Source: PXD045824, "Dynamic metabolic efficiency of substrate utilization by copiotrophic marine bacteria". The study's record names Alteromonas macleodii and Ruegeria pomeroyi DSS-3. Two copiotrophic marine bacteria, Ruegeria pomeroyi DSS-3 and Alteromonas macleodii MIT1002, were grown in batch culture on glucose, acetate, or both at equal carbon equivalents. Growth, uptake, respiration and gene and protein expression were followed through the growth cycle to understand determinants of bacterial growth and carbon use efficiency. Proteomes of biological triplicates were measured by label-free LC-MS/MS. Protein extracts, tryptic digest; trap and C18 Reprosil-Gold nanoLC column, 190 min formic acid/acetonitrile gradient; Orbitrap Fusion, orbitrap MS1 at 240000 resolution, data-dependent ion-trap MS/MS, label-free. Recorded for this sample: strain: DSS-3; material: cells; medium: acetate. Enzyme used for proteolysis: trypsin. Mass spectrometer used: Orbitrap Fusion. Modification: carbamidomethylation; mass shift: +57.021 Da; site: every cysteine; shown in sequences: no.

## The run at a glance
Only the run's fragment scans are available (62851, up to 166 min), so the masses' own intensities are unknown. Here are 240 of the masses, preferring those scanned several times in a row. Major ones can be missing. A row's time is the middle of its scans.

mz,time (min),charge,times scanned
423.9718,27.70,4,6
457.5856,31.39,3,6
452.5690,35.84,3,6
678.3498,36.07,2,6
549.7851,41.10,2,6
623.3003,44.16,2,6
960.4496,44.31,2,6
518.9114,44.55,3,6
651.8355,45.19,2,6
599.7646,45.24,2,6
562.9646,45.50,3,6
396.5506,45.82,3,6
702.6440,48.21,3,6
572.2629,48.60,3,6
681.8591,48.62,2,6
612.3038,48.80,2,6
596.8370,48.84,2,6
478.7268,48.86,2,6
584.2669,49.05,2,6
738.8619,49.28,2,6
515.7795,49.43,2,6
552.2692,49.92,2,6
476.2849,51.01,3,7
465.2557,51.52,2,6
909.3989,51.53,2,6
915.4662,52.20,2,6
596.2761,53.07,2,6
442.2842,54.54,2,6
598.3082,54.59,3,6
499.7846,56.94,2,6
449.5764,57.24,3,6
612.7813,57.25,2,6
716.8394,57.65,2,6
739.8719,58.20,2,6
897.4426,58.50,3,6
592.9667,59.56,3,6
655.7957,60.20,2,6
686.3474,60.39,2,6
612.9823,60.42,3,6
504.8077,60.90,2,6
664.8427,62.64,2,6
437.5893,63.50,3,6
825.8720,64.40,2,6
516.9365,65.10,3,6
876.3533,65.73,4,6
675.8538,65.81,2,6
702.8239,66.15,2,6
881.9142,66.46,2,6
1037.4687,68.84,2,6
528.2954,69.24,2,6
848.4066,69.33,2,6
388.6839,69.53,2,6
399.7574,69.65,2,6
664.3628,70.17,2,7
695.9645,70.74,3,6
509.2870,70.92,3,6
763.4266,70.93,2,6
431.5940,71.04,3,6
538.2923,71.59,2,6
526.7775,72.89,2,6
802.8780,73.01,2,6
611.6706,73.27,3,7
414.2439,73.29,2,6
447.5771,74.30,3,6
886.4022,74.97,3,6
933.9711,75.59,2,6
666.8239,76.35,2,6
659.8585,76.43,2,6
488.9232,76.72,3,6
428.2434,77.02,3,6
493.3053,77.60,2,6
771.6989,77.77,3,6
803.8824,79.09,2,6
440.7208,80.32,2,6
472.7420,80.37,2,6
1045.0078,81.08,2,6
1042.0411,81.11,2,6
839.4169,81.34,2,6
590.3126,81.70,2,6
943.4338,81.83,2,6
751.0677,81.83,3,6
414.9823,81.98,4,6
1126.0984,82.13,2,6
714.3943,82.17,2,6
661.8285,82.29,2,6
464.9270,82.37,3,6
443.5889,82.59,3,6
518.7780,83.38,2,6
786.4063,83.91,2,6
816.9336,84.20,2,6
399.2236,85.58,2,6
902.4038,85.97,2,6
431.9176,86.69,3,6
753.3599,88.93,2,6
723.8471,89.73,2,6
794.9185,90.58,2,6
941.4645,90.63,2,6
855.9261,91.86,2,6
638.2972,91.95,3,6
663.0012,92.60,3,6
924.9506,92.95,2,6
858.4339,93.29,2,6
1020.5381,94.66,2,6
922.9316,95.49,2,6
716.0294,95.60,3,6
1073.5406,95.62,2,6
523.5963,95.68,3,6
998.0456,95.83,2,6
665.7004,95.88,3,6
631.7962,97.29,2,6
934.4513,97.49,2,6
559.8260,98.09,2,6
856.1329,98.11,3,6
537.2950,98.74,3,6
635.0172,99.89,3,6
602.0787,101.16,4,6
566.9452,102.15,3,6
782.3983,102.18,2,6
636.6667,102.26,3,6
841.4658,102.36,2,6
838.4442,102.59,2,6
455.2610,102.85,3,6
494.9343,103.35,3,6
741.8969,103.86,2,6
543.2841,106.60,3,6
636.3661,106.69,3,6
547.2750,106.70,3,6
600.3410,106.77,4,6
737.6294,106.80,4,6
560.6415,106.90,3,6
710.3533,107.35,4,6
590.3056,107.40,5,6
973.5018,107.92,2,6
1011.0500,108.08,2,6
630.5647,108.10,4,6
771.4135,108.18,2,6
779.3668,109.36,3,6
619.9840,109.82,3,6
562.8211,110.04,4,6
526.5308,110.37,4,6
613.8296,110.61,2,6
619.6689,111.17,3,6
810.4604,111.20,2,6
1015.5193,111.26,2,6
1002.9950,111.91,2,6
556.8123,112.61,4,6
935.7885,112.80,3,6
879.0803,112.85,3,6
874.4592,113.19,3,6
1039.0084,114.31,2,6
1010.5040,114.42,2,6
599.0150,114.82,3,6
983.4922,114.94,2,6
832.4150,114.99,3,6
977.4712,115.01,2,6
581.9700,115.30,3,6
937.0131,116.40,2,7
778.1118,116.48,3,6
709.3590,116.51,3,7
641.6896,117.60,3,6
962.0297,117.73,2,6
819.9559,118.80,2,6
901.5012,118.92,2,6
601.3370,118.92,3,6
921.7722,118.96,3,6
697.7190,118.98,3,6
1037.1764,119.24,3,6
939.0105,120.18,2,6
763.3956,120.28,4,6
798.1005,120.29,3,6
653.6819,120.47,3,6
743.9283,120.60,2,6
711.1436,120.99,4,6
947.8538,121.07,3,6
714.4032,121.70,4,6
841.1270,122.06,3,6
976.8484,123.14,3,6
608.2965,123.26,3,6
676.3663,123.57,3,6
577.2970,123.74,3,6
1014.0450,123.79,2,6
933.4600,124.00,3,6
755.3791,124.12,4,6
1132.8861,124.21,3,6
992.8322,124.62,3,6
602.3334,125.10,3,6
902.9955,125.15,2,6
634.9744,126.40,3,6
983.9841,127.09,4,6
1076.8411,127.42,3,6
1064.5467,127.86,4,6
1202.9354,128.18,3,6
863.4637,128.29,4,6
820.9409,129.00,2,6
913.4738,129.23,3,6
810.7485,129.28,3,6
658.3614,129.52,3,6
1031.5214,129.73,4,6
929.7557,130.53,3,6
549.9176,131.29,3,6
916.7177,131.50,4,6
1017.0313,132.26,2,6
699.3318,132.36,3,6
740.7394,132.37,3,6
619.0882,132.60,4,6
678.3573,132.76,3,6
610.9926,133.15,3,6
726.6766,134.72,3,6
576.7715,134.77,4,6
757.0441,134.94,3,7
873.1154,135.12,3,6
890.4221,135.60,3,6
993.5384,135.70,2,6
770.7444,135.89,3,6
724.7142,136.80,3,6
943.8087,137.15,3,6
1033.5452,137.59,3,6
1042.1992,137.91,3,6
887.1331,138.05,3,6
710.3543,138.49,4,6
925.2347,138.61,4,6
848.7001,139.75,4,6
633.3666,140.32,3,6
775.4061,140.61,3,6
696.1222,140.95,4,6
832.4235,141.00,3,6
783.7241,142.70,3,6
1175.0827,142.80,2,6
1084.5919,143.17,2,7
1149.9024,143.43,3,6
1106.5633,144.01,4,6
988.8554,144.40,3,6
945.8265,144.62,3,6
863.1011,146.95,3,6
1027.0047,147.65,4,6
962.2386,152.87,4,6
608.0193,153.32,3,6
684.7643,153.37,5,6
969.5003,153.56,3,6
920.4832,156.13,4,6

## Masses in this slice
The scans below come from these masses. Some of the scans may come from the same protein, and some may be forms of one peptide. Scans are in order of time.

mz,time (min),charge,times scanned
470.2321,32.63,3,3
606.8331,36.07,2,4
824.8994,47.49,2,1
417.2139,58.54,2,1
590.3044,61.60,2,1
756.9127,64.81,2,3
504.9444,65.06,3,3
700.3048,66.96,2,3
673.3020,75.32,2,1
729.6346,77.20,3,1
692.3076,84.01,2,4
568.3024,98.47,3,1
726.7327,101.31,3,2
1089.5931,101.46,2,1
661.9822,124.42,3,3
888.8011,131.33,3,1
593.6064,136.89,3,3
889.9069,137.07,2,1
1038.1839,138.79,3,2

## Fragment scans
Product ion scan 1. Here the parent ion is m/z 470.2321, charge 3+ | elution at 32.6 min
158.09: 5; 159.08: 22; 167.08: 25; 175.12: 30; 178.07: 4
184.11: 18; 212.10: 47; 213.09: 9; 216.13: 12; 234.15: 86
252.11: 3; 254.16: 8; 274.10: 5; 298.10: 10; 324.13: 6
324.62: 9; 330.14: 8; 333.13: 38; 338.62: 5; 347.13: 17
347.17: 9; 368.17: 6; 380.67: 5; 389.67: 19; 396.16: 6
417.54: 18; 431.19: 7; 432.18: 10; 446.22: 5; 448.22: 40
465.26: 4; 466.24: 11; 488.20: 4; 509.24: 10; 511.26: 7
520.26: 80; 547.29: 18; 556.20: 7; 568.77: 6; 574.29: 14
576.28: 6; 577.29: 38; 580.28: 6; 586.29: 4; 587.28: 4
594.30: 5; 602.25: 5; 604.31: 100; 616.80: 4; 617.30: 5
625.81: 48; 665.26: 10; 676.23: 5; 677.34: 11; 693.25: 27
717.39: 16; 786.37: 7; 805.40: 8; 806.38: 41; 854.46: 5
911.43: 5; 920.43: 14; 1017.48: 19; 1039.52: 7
Fragment annotation: y(2) +SK (234.15) | y(4) +PD (446.22) | y(6) +AG (574.29) | y(8) +PD (786.37) | y(10) +PR (1039.52) | y(10)^2 (520.26) | y(11)^2 +N (577.29) | y(12)^2 +P (625.81) | y(12)^3 (417.54) | b(2) +SA (159.08) | y(2)-H2O (216.13) | y(10)-H2O^2 (511.26) | y(11)-NH3^2 (568.77) | y(12)-H2O^2 (616.80) | y(12)-NH3^2 (617.30) | int(PNPR) (465.26) | int(PRPD) (466.24) | int(PRPDAG) (594.30) | int(PNPRPD) (677.34)
Proposed peptide: SAPNPRPDAGPDSK
Confidence in the match: 99%
Other contenders: n/a
Another precursor seems to contribute: GSNHCHIGVTGDR, charge 3, m/z 470.55; its peaks: y(1) (175.12) | y(3) (347.17) | b(4) (396.16) | y(4) (448.22) | y(5) (547.29) | b(5) (556.20) | y(6) (604.31) | b(6) (693.25) | y(7) (717.39) | y(8) (854.46)

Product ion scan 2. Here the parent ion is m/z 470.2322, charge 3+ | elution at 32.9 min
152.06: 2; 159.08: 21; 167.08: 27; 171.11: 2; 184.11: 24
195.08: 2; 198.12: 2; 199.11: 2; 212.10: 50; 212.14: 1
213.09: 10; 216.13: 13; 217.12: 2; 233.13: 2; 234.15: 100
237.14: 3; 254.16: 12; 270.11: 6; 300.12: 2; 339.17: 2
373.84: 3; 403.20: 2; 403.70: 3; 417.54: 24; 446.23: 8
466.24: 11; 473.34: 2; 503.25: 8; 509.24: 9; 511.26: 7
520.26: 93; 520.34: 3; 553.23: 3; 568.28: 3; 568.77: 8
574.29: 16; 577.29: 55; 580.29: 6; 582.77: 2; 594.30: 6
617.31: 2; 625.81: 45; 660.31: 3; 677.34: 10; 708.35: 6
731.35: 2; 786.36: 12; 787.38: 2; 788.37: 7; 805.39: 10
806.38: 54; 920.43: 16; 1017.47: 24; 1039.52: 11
The same precursor as scan 1 and at about the same time. The peaks in common include scan 1's y(4), y(6), y(8), y(10), y(10)^2, y(11)^2, y(12)^2 and y(12)^3.
Fragment annotation: y(2) +SK (234.15) | y(4) +PD (446.23) | y(5) +G (503.25) | y(6) +A (574.29) | y(8) +PD (786.36) | y(10) +PR (1039.52) | y(10)^2 (520.26) | y(11)^2 +N (577.29) | y(12)^2 +P (625.81) | y(12)^3 (417.54) | b(2) +SA (159.08) | y(2)-H2O (216.13) | y(2)-NH3 (217.12) | y(10)-H2O^2 (511.26) | y(11)-H2O^2 (568.28) | y(11)-NH3^2 (568.77) | int(PN-CO) (184.11) | int(PN) (212.10) | int(PD) (213.09) | int(PR) (254.16) | int(GPD) (270.11) | int(PDS) (300.12) | int(PRPD) (466.24) | int(PDAGPD) (553.23) | int(PRPDAG) (594.30) | int(PNPRPD) (677.34)
Proposed peptide: SAPNPRPDAGPDSK
Confidence in the match: 99%
Other contenders: n/a

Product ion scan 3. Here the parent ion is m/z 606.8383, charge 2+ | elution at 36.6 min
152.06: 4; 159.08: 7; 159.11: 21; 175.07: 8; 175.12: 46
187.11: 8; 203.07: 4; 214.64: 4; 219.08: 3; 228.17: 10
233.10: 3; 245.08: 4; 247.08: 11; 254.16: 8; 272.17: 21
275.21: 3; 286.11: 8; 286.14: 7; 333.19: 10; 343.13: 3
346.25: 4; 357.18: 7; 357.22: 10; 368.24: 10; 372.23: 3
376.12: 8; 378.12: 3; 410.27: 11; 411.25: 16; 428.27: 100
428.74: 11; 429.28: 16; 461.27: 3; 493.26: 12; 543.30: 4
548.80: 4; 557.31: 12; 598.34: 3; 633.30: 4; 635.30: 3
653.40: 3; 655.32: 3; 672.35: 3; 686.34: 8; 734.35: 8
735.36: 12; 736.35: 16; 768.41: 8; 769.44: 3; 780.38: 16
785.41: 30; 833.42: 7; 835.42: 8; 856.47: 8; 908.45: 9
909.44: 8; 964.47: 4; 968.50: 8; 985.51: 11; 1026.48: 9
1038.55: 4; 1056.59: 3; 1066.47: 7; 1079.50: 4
Fragment annotation: y(1) +R (175.12) | y(3) +PR (428.27) | y(4) +D (543.30) | y(5) +E (672.35) | y(7) +AL (856.47) | y(7)^2 (428.74) | y(8) +E (985.51) | y(8)^2 (493.26) | y(9)^2 +K (557.31) | b(2) +VK (228.17) | b(3) +E (357.22) | b(7) (785.41) | b(9) +PR (1038.55) | y(3)-H2O (410.27) | y(3)-NH3 (411.25) | y(5)-NH3 (655.32) | y(6)-NH3 (768.41) | y(8)-NH3 (968.50) | y(9)-NH3^2 (548.80) | precursor-NH3^2 (598.34) | int(ED) (245.08) | int(PR) (254.16)
Proposed peptide: VKEALEDPRR
Confidence in the match: 99%
Other contenders: n/a

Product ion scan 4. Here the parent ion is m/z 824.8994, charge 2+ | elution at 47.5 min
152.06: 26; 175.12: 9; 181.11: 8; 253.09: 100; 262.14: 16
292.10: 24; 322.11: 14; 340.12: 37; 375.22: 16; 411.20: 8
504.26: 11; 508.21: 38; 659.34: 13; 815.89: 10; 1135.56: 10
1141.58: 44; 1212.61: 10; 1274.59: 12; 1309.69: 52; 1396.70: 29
Fragment annotation: y(2) +DK (262.14) | y(3) +I (375.22) | y(11) (1141.58) | y(12) +A (1212.61) | y(13) +P (1309.69) | y(14) +S (1396.70) | b(2) +HD (253.09) | b(3) +S (340.12) | b(5) +PA (508.21) | b(13) (1274.59) | b(3)-H2O (322.11) | precursor-H2O^2 (815.89) | int(PAGNA) (411.20)
Proposed peptide: HDSPAPAGNAQVEIDK
Confidence in the match: 90%
Other contenders: n/a

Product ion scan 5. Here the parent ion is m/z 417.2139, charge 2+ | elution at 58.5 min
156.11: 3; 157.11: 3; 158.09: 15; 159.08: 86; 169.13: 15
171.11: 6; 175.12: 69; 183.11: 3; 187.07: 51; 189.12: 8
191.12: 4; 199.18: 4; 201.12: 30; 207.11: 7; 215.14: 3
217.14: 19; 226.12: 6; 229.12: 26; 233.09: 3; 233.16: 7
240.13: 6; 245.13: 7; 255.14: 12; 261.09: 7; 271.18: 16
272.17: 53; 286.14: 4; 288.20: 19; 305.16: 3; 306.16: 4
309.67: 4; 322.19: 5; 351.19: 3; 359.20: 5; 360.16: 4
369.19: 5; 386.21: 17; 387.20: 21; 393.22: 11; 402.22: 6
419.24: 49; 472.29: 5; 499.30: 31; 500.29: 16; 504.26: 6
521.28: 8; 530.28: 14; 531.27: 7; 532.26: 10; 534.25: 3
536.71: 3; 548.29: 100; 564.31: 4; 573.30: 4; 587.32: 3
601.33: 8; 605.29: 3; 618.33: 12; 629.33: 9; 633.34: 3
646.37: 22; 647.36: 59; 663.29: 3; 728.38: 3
Fragment annotation: y(1) +R (175.12) | y(2) +I (288.20) | y(3) +M (419.24) | y(4) +E (548.29) | y(5) +V (647.36) | b(2) +DA (187.07) | b(3) +V (286.14) | y(1)-H2O (157.11) | y(1)-NH3 (158.09) | y(2)-NH3 (271.18) | y(3)-NH3 (402.22) | y(4)-H2O (530.28) | y(6)-NH3^2 (351.19) | a(2) (159.08) | int(AV) (171.11) | int(VE-CO) (201.12) | int(MI-CO) (217.14) | int(VE) (229.12) | int(EM-CO) (233.09) | int(MI) (245.13) | int(EM) (261.09) | int(VEM) (360.16)
Proposed peptide: DAVEMIR
Confidence in the match: 99%
Other contenders: n/a

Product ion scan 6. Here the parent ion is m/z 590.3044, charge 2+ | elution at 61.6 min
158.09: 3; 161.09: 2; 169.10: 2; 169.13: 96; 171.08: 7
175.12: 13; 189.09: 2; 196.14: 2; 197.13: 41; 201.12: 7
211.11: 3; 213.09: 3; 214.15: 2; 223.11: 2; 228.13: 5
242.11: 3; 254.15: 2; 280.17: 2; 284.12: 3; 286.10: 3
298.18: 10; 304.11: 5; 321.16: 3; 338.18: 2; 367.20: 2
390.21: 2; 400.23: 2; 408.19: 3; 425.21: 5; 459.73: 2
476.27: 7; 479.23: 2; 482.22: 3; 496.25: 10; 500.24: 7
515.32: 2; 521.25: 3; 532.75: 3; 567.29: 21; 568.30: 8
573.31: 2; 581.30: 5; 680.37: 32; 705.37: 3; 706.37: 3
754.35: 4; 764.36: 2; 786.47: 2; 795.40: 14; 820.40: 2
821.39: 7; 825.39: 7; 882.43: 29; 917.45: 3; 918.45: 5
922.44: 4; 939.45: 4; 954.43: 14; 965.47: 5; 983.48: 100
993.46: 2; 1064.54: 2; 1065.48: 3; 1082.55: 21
Fragment annotation: y(1) +R (175.12) | y(2) +Y (338.18) | y(3) +S (425.21) | y(4) +A (496.25) | y(5) +A (567.29) | y(6) +I (680.37) | y(7) +D (795.40) | y(8) +S (882.43) | y(9) +T (983.48) | y(10) +V (1082.55) | b(2) +PV (197.13) | b(3) +T (298.18) | b(5) +SD (500.24) | y(1)-NH3 (158.09) | y(2)-NH3 (321.16) | y(3)-NH3 (408.19) | y(4)-NH3 (479.23) | y(9)-H2O (965.47) | y(10)-H2O (1064.54) | b(3)-H2O (280.17) | b(4)-H2O (367.20) | b(5)-H2O (482.22) | a(2) (169.13) | precursor-H2O^2 (581.30) | int(VT) (201.12) | int(TSD-H2O) (286.10) | int(TSD) (304.11)
Proposed peptide: PVTSDIAASYR
Confidence in the match: 99%
Other contenders: n/a
Another precursor seems to contribute: TSAPDALMSGAR, charge 2, m/z 588.79; its peaks: b(2) (189.09) | y(5) (521.25) | y(7) (705.37) | y(8) (820.40) | y(9) (917.45)

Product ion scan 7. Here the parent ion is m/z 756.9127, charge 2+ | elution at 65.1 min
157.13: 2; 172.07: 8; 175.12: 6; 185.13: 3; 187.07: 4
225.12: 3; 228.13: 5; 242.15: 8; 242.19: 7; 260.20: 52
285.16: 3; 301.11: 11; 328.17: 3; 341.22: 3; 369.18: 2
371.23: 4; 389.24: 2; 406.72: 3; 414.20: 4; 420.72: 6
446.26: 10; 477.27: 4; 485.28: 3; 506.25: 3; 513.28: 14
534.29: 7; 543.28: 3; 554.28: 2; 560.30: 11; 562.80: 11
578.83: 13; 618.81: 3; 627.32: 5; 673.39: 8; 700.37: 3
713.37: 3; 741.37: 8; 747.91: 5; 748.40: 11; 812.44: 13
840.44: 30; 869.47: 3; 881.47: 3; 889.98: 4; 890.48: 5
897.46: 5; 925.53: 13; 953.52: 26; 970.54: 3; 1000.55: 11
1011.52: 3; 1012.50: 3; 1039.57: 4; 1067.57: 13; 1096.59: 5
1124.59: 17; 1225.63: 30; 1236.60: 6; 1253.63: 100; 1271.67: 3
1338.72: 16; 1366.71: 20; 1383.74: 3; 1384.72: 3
Fragment annotation: y(2) +IK (260.20) | y(3) +E (389.24) | y(4) +G (446.26) | y(5) +N (560.30) | y(6) +I (673.39) | y(9) +PMV (1000.55) | y(10)^2 +R (578.83) | y(11) +D (1271.67) | y(12)^2 +Q (700.37) | b(2) +IQ (242.15) | b(4) +DR (513.28) | b(6) +PM (741.37) | b(7) +V (840.44) | b(7)^2 (420.72) | b(8) +I (953.52) | b(8)^2 (477.27) | b(9) +N (1067.57) | b(9)^2 (534.29) | b(10) +G (1124.59) | b(10)^2 (562.80) | b(11) +E (1253.63) | b(11)^2 (627.32) | b(12) +I (1366.71) | y(2)-H2O (242.19) | y(3)-H2O (371.23) | y(5)-NH3 (543.28) | b(2)-NH3 (225.12) | b(10)-NH3^2 (554.28) | b(11)-NH3 (1236.60) | b(11)-NH3^2 (618.81) | a(4) (485.28) | a(6) (713.37) | a(7) (812.44) | a(8) (925.53) | a(9) (1039.57) | a(10) (1096.59) | a(11) (1225.63) | a(12) (1338.72) | precursor-H2O^2 (747.91) | precursor-NH3^2 (748.40) | int(NG) (172.07) | int(GE) (187.07) | int(IN) (228.13) | int(ING) (285.16) | int(NGE) (301.11) | int(PMV) (328.17) | int(INGE) (414.20)
Proposed peptide: IQDRPMVINGEIK
Confidence in the match: 99%
Other contenders: n/a

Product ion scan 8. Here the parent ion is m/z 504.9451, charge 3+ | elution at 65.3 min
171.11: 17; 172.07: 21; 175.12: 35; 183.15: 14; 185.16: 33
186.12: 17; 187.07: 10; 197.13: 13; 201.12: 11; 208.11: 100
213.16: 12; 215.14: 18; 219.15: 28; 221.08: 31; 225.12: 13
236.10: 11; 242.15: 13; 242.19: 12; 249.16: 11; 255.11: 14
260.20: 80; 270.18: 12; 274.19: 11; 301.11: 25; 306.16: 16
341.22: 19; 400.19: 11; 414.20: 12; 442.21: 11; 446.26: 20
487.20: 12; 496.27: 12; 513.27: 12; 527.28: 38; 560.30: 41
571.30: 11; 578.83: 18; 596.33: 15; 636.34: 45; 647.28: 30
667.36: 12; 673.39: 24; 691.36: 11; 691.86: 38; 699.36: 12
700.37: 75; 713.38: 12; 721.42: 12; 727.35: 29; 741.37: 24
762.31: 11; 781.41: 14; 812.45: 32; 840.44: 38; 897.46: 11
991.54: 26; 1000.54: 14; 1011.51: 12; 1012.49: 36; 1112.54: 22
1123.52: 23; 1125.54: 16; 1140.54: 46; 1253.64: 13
The same neutral mass as scan 7, at another charge and at about the same time. The peaks in common include that scan's b(11), y(2), y(4), y(5), y(6), y(9), y(10)^2 and y(12)^2.
Fragment annotation: y(2) +IK (260.20) | y(4) +GE (446.26) | y(5) +N (560.30) | y(6) +I (673.39) | y(9) +PMV (1000.54) | y(10)^2 +R (578.83) | y(11)^2 +D (636.34) | y(12)^2 +Q (700.37) | b(2) +IQ (242.15) | b(4) +DR (513.27) | b(6) +PM (741.37) | b(7) +V (840.44) | b(11) (1253.64) | y(2)-H2O (242.19) | y(12)-H2O^2 (691.36) | y(12)-NH3^2 (691.86) | b(2)-NH3 (225.12) | a(6) (713.38) | a(7) (812.45) | int(NGE) (301.11) | int(QDR) (400.19) | int(INGE) (414.20)
Proposed peptide: IQDRPMVINGEIK
Confidence in the match: 99%
Other contenders: n/a

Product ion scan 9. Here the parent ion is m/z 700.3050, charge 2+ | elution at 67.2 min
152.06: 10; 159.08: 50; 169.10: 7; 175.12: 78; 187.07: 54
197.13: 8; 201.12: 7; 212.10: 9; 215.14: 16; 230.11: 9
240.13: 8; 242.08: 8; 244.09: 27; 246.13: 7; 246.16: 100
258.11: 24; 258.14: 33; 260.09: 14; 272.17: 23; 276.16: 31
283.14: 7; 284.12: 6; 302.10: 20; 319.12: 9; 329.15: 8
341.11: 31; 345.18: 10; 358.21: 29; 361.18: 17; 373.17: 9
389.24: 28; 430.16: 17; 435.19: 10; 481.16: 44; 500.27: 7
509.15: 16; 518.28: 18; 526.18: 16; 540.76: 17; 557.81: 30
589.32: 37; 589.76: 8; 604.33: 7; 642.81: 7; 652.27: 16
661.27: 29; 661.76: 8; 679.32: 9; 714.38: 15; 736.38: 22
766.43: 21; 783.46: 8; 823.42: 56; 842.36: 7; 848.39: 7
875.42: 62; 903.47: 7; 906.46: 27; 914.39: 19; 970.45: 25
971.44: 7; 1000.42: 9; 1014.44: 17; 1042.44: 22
Fragment annotation: y(2) +EK (276.16) | y(3) +I (389.24) | y(4) +E (518.28) | y(5) +A (589.32) | y(6) +F (736.38) | y(7) +S (823.42) | y(8) +M[Oxidation] (970.45) | b(2) +DA (187.07) | b(3) +D (302.10) | b(4) +Q (430.16) | y(2)-H2O (258.14) | y(4)-H2O (500.27) | y(8)-CH4SO (906.46) | y(9)-H2O^2 (540.76) | a(2) (159.08) | int(SFAE) (435.19)
Proposed peptide: DADQM[Oxidation]SFAEIEK
Confidence in the match: 99%
Other contenders: n/a

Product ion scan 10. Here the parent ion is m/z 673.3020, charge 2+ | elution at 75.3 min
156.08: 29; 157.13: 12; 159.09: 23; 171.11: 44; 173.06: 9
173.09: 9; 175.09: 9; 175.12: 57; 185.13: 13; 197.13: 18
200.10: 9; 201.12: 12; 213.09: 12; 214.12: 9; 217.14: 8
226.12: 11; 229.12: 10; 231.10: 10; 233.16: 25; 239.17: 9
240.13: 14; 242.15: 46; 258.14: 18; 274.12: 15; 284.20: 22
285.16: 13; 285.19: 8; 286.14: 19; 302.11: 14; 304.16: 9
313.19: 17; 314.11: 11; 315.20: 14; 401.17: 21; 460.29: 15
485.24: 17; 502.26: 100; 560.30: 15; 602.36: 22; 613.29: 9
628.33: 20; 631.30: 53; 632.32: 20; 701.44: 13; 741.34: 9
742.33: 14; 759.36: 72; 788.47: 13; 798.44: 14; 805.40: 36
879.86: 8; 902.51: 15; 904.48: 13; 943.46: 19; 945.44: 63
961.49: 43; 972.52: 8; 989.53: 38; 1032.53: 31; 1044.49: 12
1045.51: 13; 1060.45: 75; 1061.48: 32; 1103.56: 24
Fragment annotation: y(1) +R (175.12) | y(2) +E (304.16) | y(4) +PT (502.26) | y(5) +E (631.30) | y(6) +Q (759.36) | y(7) +W (945.44) | b(2) +DG (173.06) | b(3) +I (286.14) | b(4) +D (401.17) | y(4)-NH3 (485.24) | y(5)-H2O (613.29) | y(6)-NH3 (742.33) | a(3) (258.14) | imm. W (159.09)
Proposed peptide: DGIDWQEPTER
Confidence in the match: 99%
Other contenders: n/a
Another precursor seems to contribute: VALASNSVSVQLR, charge 2, m/z 672.38; its peaks: b(2) (171.11) | b(3) (284.20) | y(5) (602.36) | y(8) (902.51) | y(9) (989.53)

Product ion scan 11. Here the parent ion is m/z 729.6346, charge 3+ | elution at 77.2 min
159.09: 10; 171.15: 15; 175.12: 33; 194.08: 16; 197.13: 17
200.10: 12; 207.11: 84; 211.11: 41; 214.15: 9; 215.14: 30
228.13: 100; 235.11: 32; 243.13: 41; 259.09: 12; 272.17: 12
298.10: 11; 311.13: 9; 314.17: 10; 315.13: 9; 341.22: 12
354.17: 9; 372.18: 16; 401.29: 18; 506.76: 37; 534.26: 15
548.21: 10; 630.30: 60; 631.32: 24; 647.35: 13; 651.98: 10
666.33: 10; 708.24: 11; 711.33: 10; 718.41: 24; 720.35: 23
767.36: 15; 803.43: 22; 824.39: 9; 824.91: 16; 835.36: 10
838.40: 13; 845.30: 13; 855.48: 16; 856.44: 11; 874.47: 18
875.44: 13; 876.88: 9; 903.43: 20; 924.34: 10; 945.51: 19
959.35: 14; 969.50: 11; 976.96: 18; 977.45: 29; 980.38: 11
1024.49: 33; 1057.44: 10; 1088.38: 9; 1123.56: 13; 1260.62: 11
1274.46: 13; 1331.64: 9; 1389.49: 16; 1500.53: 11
Fragment annotation: y(4) (548.21) | y(5) +C (708.24) | y(6) +H (845.30) | y(7) +N (959.35) | y(8) +E (1088.38) | y(9) +W (1274.46) | y(10) +D (1389.49) | y(15)^2 (980.38) | b(2) +VQ (228.13) | b(3) +L (341.22) | y(11)-NH3 (1500.53) | b(2)-NH3 (211.11) | int(AQD) (315.13) | int(LEE-H2O) (354.17) | int(LEE) (372.18) | imm. W (159.09)
Proposed peptide: VQLEEAQDWENHCHNDY
Confidence in the match: 99%
Other contenders: n/a

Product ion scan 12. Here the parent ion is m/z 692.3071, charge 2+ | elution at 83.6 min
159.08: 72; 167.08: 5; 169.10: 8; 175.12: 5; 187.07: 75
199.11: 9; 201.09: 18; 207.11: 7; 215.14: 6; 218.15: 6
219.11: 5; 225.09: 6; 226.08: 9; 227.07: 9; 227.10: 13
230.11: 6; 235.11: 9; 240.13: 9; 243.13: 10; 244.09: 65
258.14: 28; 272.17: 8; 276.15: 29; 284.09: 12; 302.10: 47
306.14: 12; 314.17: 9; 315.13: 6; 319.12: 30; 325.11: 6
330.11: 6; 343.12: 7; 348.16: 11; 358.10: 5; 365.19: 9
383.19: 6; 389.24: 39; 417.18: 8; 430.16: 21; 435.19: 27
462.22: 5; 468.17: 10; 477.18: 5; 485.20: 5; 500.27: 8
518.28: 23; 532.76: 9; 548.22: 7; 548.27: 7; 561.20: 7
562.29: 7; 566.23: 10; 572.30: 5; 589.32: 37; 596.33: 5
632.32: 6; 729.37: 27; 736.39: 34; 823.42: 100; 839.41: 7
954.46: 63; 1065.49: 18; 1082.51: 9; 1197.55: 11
Against scan 9, the neutral mass is about 16.00 Da lighter. Recurring here: scan 9's b(3), b(4), y(2), y(3), y(4), y(5), y(6) and y(7). Shifted by that mass: that scan's y(8) to 954.46.
Fragment annotation: y(2) +EK (276.15) | y(3) +I (389.24) | y(4) +E (518.28) | y(5) +A (589.32) | y(6) +F (736.39) | y(7) +S (823.42) | y(8) +M (954.46) | y(9) +Q (1082.51) | y(10) +D (1197.55) | b(2) +DA (187.07) | b(3) +D (302.10) | b(4) +Q (430.16) | b(5) +M (561.20) | y(2)-H2O (258.14) | y(4)-H2O (500.27) | y(9)-NH3 (1065.49) | y(9)-H2O^2 (532.76) | b(3)-H2O (284.09) | a(2) (159.08) | int(AE) (201.09) | int(SF-CO) (207.11) | int(EI-CO) (215.14) | int(FA) (219.11) | int(SF) (235.11) | int(EI) (243.13) | int(DQ) (244.09) | int(SFA) (306.14) | int(AEI) (314.17) | int(ADQ) (315.13) | int(FAE) (348.16) | int(SFAE) (435.19)
Proposed peptide: DADQMSFAEIEK
Confidence in the match: 99%
Other contenders: n/a

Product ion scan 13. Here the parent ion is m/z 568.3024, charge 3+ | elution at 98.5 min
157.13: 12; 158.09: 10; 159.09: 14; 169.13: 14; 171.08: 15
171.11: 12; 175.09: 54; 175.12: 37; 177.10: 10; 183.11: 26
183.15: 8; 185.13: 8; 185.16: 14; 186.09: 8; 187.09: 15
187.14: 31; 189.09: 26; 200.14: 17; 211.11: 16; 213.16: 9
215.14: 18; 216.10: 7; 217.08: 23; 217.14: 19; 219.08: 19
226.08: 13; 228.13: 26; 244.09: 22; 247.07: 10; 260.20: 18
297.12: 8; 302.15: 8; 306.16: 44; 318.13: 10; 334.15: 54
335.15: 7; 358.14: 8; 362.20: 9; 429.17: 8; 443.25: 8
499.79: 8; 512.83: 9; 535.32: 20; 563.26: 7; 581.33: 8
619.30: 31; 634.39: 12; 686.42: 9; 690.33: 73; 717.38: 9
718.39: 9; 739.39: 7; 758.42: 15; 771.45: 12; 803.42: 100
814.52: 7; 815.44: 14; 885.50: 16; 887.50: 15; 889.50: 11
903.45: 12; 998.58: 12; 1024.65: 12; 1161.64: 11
Fragment annotation: y(2) +IK (260.20) | y(4) +FQ (535.32) | y(5) +V (634.39) | y(6) +H (771.45) | y(7) +N (885.50) | y(7)^2 (443.25) | y(8) +L (998.58) | y(8)^2 (499.79) | y(9) +Y (1161.64) | y(9)^2 (581.33) | b(2) +LN (228.13) | b(2)-NH3 (211.11) | a(2) (200.14)
Proposed peptide: LNENAYLNHVFQIK
Confidence in the match: 99%
Other contenders: n/a

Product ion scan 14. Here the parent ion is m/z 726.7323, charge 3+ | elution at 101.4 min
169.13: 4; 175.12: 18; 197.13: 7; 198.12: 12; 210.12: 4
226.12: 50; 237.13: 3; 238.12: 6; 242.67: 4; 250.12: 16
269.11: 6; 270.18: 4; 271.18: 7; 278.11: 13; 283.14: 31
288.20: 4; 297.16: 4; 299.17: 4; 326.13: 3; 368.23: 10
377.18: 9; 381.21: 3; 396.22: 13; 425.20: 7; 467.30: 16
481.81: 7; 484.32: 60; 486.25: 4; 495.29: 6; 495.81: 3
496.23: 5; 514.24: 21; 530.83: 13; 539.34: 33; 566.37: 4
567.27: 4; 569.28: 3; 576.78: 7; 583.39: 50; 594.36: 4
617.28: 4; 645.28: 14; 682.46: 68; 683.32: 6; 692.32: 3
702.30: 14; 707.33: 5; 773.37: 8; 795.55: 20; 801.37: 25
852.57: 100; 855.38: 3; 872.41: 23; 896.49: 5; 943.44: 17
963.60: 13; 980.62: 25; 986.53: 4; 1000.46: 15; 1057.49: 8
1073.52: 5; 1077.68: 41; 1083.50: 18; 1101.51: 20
Fragment annotation: y(1) +R (175.12) | y(2) +I (288.20) | y(4) +PV (484.32) | y(4)^2 (242.67) | y(5) +V (583.39) | y(6) +V (682.46) | y(7) +L (795.55) | y(8) +G (852.57) | y(9) +Q (980.62) | y(10) +P (1077.68) | y(10)^2 (539.34) | b(2) +NY (278.11) | b(3) +V (377.18) | b(4) +H (514.24) | b(5) +M (645.28) | b(6) +G (702.30) | b(7) +V (801.37) | b(8) +A (872.41) | b(9) +A (943.44) | b(10) +G (1000.46) | b(11) +T (1101.51) | b(14)^2 +PQG (692.32) | y(2)-NH3 (271.18) | y(4)-NH3 (467.30) | y(5)-NH3 (566.37) | y(9)-NH3 (963.60) | y(10)-NH3^2 (530.83) | b(4)-H2O (496.23) | b(8)-NH3 (855.38) | b(11)-H2O (1083.50) | b(14)-H2O^2 (683.32) | a(2) (250.12) | a(4) (486.25) | a(5) (617.28) | a(7) (773.37) | a(11) (1073.52) | int(VP-CO) (169.13) | int(VP) (197.13) | int(PQ-CO) (198.12) | int(PQ) (226.12) | int(VH) (237.13) | int(HM) (269.11) | int(GLV) (270.18) | int(PQG) (283.14) | int(QGL) (299.17) | int(HMG) (326.13) | int(PQGL) (396.22) | int(VHMG) (425.20) | int(PQGLV) (495.29) | int(PQGLVV) (594.36)
Proposed peptide: NYVHMGVAAGTPQGLVVPVIR
Confidence in the match: 99%
Other contenders: n/a

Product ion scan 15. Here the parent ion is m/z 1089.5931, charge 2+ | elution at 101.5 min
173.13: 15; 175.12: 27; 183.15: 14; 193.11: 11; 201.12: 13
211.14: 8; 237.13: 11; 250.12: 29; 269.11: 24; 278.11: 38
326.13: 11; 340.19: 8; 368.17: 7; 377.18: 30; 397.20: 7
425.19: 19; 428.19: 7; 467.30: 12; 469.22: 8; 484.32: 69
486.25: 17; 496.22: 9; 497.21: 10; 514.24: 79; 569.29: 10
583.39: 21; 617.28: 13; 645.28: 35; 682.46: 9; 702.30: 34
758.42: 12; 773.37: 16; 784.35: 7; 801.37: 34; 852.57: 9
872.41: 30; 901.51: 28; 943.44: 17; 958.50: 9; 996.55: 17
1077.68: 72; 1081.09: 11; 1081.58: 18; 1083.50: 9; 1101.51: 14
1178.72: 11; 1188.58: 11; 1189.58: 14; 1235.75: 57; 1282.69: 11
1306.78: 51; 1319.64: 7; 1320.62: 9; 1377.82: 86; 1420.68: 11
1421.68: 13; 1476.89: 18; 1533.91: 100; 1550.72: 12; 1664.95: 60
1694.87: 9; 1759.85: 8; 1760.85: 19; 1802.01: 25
Same neutral mass as scan 14, in a different charge state and at about the same time. The peaks in common include scan 14's b(9), b(11), y(1), y(4), y(5), y(6), y(8) and y(10).
Fragment annotation: y(1) +R (175.12) | y(4) +PVI (484.32) | y(5) +V (583.39) | y(6) +V (682.46) | y(8) +GL (852.57) | y(10) +PQ (1077.68) | y(11) +T (1178.72) | y(12) +G (1235.75) | y(13) +A (1306.78) | y(14) +A (1377.82) | y(15) +V (1476.89) | y(16) +G (1533.91) | y(17) +M (1664.95) | y(18) +H (1802.01) | y(18)^2 (901.51) | b(2) +NY (278.11) | b(3) +V (377.18) | b(4) +H (514.24) | b(5) +M (645.28) | b(6) +G (702.30) | b(7) +V (801.37) | b(8) +A (872.41) | b(9) +A (943.44) | b(11) +GT (1101.51) | b(17) (1694.87) | y(4)-NH3 (467.30) | b(4)-NH3 (497.21) | b(7)-NH3 (784.35) | b(11)-H2O (1083.50) | a(2) (250.12) | a(4) (486.25) | a(5) (617.28) | a(7) (773.37) | precursor-NH3^2 (1081.09) | int(VH) (237.13) | int(HM) (269.11) | int(HMG) (326.13) | int(VHM) (368.17) | int(VHMG) (425.19) | precursor-NH3^2+i (1081.58)
Proposed peptide: NYVHMGVAAGTPQGLVVPVIR
Confidence in the match: 99%
Other contenders: n/a

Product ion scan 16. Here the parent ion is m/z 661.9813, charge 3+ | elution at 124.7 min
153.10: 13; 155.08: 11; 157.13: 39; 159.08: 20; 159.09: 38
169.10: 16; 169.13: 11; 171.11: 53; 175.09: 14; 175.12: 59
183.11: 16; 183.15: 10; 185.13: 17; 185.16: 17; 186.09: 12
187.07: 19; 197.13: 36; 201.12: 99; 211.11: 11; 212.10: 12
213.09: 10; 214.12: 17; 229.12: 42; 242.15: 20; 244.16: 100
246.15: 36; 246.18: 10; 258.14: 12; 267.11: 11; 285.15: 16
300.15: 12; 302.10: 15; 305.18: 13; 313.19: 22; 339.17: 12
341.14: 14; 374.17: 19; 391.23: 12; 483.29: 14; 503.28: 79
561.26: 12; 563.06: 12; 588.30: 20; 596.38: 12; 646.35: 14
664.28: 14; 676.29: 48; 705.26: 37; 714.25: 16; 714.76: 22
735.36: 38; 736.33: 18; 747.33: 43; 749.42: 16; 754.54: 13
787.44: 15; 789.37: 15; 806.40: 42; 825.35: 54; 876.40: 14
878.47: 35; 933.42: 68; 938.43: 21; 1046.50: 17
Fragment annotation: y(1) +R (175.12) | y(2) +A (246.15) | y(5) +ADE (561.26) | y(6) +D (676.29) | y(7) +L (789.37) | y(8) +S (876.40) | y(9) +G (933.42) | y(10) +L (1046.50) | b(2) +HE (267.11) | b(7) (825.35) | b(8) +L (938.43) | int(LGS) (258.14) | int(LDA) (300.15) | int(DAD) (302.10) | imm. W (159.09)
Proposed peptide: HETWVDGLLGSLDADEAR
Confidence in the match: 99%
Other contenders: n/a

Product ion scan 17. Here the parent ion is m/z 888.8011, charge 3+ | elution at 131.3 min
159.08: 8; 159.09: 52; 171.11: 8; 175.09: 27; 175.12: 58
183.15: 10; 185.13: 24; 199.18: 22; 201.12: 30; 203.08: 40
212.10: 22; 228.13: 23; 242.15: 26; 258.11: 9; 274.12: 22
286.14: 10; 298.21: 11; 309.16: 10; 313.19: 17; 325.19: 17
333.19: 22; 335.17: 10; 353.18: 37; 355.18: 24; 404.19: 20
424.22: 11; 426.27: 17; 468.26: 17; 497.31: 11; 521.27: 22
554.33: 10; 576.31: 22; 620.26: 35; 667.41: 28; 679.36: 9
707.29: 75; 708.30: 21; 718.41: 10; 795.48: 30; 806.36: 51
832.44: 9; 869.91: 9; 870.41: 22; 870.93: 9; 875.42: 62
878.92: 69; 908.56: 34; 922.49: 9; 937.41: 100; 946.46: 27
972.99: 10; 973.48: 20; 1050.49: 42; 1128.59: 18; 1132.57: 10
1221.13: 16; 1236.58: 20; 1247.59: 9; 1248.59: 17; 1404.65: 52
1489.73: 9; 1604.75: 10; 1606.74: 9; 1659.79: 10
Fragment annotation: y(1) +R (175.12) | y(3) +ND (404.19) | y(5) +SE (620.26) | y(6) +S (707.29) | y(7) +V (806.36) | y(8) +M (937.41) | y(9) +L (1050.49) | y(10) +W (1236.58) | y(12) +PA (1404.65) | y(15) +PGT (1659.79) | y(16)^2 +P (878.92) | b(2) +AL (185.13) | b(3) +L (298.21) | b(4) +Q (426.27) | b(5) +A (497.31) | b(6) +G (554.33) | b(7) +L (667.41) | b(9) +AG (795.48) | b(10) +L (908.56) | y(4)-H2O^2 (258.11) | y(16)-H2O^2 (869.91) | y(16)-NH3^2 (870.41) | int(GT) (159.08) | int(GL) (171.11) | int(LQ) (242.15) | int(LQA) (313.19) | int(PPGT) (353.18) | int(PAW) (355.18) | int(PGTPA) (424.22) | int(PAWL) (468.26) | int(PPGTPA) (521.27) | imm. W (159.09)
Proposed peptide: ALLQAGLAGLPPGTPAWLMVSSENDR
Confidence in the match: 99%
Other contenders: n/a
Another precursor seems to contribute: MAASAADVINLDLEDSVAPSDKDSAR, charge 3, m/z 887.76; its peaks: b(2) (203.08) | b(3) (274.12) | y(3) (333.19) | y(5) (576.31) | y(9) (946.46) | y(12) (1247.59) | y(15) (1604.75)

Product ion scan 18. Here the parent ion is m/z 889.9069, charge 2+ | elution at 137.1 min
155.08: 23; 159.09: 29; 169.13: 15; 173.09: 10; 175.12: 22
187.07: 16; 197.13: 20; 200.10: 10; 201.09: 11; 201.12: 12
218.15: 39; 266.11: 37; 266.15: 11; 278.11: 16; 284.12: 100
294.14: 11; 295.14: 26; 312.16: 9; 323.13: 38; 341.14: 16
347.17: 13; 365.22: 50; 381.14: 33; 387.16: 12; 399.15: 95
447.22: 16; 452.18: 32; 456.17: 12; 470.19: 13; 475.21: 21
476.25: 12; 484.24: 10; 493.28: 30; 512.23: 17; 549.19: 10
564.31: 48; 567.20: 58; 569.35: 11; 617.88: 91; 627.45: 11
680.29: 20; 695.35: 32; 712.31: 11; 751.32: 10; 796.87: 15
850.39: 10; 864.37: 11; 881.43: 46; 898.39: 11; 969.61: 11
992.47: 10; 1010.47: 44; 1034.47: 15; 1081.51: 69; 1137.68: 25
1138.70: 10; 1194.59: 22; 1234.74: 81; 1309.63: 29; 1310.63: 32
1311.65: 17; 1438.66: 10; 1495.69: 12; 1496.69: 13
Fragment annotation: y(2) +AK (218.15) | y(3) +F (365.22) | y(4) +Q (493.28) | y(5) +A (564.31) | y(6) +M (695.35) | y(7) +W (881.43) | y(8) +E (1010.47) | y(9) +A (1081.51) | y(10) +L (1194.59) | y(11) +D (1309.63) | y(12) +E (1438.66) | y(13) +G (1495.69) | y(14)^2 +P (796.87) | b(2) +EG (187.07) | b(3) +P (284.12) | b(4) +G (341.14) | b(5) +E (470.19) | y(2)-NH3 (201.12) | y(4)-NH3 (476.25) | y(8)-H2O (992.47) | b(3)-H2O (266.11) | b(4)-H2O (323.13) | b(5)-H2O (452.18) | b(6)-H2O (567.20) | b(7)-H2O (680.29) | b(8)-H2O (751.32) | int(GP) (155.08) | int(AE-CO) (173.09) | int(AQ) (200.10) | int(AE) (201.09) | int(AQF) (347.17) | int(AEW) (387.16) | int(PGED) (399.15) | int(PGEDL) (512.23) | imm. W (159.09) | y(11)+i (1310.63) | y(13)+i (1496.69)
Proposed peptide: EGPGEDLAEWMAQFAK
Confidence in the match: 99%
Other contenders: n/a

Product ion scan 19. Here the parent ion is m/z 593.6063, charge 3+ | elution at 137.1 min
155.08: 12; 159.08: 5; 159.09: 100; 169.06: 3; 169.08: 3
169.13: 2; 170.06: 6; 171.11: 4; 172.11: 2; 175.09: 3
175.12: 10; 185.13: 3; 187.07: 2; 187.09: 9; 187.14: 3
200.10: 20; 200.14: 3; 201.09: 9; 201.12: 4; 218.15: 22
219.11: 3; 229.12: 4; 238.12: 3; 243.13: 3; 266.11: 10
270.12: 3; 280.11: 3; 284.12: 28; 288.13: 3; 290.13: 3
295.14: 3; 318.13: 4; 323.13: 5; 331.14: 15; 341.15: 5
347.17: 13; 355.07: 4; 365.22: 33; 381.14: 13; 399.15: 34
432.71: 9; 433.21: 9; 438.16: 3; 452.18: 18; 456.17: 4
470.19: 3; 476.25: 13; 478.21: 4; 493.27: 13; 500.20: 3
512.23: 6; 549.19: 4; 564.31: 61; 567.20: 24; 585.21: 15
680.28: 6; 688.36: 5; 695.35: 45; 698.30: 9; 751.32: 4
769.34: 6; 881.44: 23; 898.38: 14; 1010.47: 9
The same neutral mass as scan 18, in a different charge state and at about the same time. Recurring here: that scan's b(5), y(2), y(3), y(4), y(5), y(6), y(7) and y(8).
Fragment annotation: y(2) +AK (218.15) | y(3) +F (365.22) | y(4) +Q (493.27) | y(5) +A (564.31) | y(6) +M (695.35) | y(7) +W (881.44) | y(8) +E (1010.47) | b(2) +EG (187.07) | b(3) +P (284.12) | b(4) +G (341.15) | b(5) +E (470.19) | b(6) +D (585.21) | b(7) +L (698.30) | b(8) +A (769.34) | b(9) +E (898.38) | y(2)-H2O (200.14) | y(2)-NH3 (201.12) | y(4)-NH3 (476.25) | y(7)-NH3^2 (432.71) | b(2)-H2O (169.06) | b(3)-H2O (266.11) | b(4)-H2O (323.13) | b(5)-H2O (452.18) | b(6)-H2O (567.20) | b(7)-H2O (680.28) | b(8)-H2O (751.32) | a(2) (159.08) | int(GP) (155.08) | int(AQ-CO) (172.11) | int(LA) (185.13) | int(AQ) (200.10) | int(AE) (201.09) | int(FA) (219.11) | int(DL) (229.12) | int(WM-CO) (290.13) | int(WM) (318.13) | int(MAQ) (331.14) | int(AQF) (347.17) | int(PGED) (399.15) | int(MAQF) (478.21) | int(PGEDL) (512.23) | imm. W (159.09) | y(7)-NH3^2+i (433.21)
Proposed peptide: EGPGEDLAEWMAQFAK
Confidence in the match: 99%
Other contenders: n/a

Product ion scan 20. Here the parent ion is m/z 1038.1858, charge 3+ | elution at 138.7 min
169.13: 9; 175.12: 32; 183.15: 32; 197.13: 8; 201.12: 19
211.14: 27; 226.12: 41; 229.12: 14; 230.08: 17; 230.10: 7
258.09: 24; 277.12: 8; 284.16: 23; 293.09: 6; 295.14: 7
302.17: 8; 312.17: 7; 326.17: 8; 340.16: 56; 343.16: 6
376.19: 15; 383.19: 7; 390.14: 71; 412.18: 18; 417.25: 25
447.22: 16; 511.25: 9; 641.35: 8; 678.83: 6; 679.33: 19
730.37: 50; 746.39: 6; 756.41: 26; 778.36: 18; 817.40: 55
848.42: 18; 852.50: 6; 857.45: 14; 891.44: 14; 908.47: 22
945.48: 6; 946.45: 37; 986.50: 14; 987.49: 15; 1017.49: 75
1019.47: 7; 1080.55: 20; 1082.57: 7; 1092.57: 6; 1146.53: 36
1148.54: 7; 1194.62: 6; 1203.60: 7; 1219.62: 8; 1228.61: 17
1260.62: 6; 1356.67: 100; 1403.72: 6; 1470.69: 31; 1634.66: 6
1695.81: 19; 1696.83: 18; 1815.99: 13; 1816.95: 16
Fragment annotation: y(1) +R (175.12) | y(3) +LE (417.25) | y(6) +PTD (730.37) | y(7) +S (817.40) | y(8) +E (946.45) | y(9) +A (1017.49) | y(10) +E (1146.53) | y(12) +PL (1356.67) | y(12)^2 (678.83) | y(13) +N (1470.69) | y(15) +PQ (1695.81) | y(15)^2 (848.42) | b(3) +TSL (302.17) | b(7) (778.36) | b(8) +I (891.44) | b(3)-H2O (284.16) | b(9)-H2O (986.50) | int(PL-CO) (183.15) | int(SL) (201.12) | int(PL) (211.14) | int(PQ) (226.12) | int(DI) (229.12) | int(LFD) (376.19)
Proposed peptide: TSLFDVDIIDLANPQNPLEAESPTDLER
Confidence in the match: 90%
Other contenders: n/a

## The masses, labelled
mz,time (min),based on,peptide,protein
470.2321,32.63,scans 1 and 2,SAPNPRPDAGPDSK,"Transcriptional regulator, MarR family (Q5LKH6)"
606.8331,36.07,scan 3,VKEALEDPRR,sucB
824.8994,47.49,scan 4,HDSPAPAGNAQVEIDK,"Acetyltransferase, GNAT family (Q5LRR2)"
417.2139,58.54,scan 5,DAVEMIR,hemN
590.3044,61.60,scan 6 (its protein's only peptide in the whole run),PVTSDIAASYR,Yip1 domain-containing protein (Q5LRV7) (rests on one peptide)
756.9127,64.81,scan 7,IQDRPMVINGEIK,sucB
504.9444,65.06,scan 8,IQDRPMVINGEIK,sucB
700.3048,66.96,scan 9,DADQM[Oxidation]SFAEIEK,sucB
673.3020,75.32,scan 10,DGIDWQEPTER,Uncharacterized protein (Q5LUL7)
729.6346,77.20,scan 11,VQLEEAQDWENHCHNDY,Uncharacterized protein (Q5LUL7)
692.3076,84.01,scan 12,DADQMSFAEIEK,sucB
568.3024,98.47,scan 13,LNENAYLNHVFQIK,"Acetyltransferase, GNAT family (Q5LRR2)"
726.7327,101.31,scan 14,NYVHMGVAAGTPQGLVVPVIR,sucB
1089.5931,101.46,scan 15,NYVHMGVAAGTPQGLVVPVIR,sucB
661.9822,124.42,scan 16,HETWVDGLLGSLDADEAR,"Transcriptional regulator, MarR family (Q5LKH6)"
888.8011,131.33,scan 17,ALLQAGLAGLPPGTPAWLMVSSENDR,"Acetyltransferase, GNAT family (Q5LRR2)"
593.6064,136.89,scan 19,EGPGEDLAEWMAQFAK,Uncharacterized protein (Q5LUL7)
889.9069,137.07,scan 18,EGPGEDLAEWMAQFAK,Uncharacterized protein (Q5LUL7)
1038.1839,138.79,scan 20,TSLFDVDIIDLANPQNPLEAESPTDLER,Uncharacterized protein (Q5LUL7)

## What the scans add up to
- Scans 1, 2 and 16: 2 peptides of Transcriptional regulator, MarR family (SPOA0405, Q5LKH6). These scans cover residues 2-15 and 123-140 of its 155 residues.
- Scans 3, 7, 8, 9, 12, 14 and 15: 4 peptides of Dihydrolipoyllysine-residue succinyltransferase component of 2-oxoglutarate dehydrogenase complex (sucB, Q5LXC8). These scans cover residues 362-394, 448-460 and 488-497 of its 502 residues.
- Scans 4, 13 and 17: 3 peptides of Acetyltransferase, GNAT family (SPO2063, Q5LRR2). These scans cover residues 77-92, 107-132 and 152-165 of its 168 residues.
- Scans 10, 11, 18, 19 and 20: 4 peptides of Uncharacterized protein (SPO1037, Q5LUL7). These scans cover residues 113-128, 240-267, 352-362 and 420-436 of its 436 residues.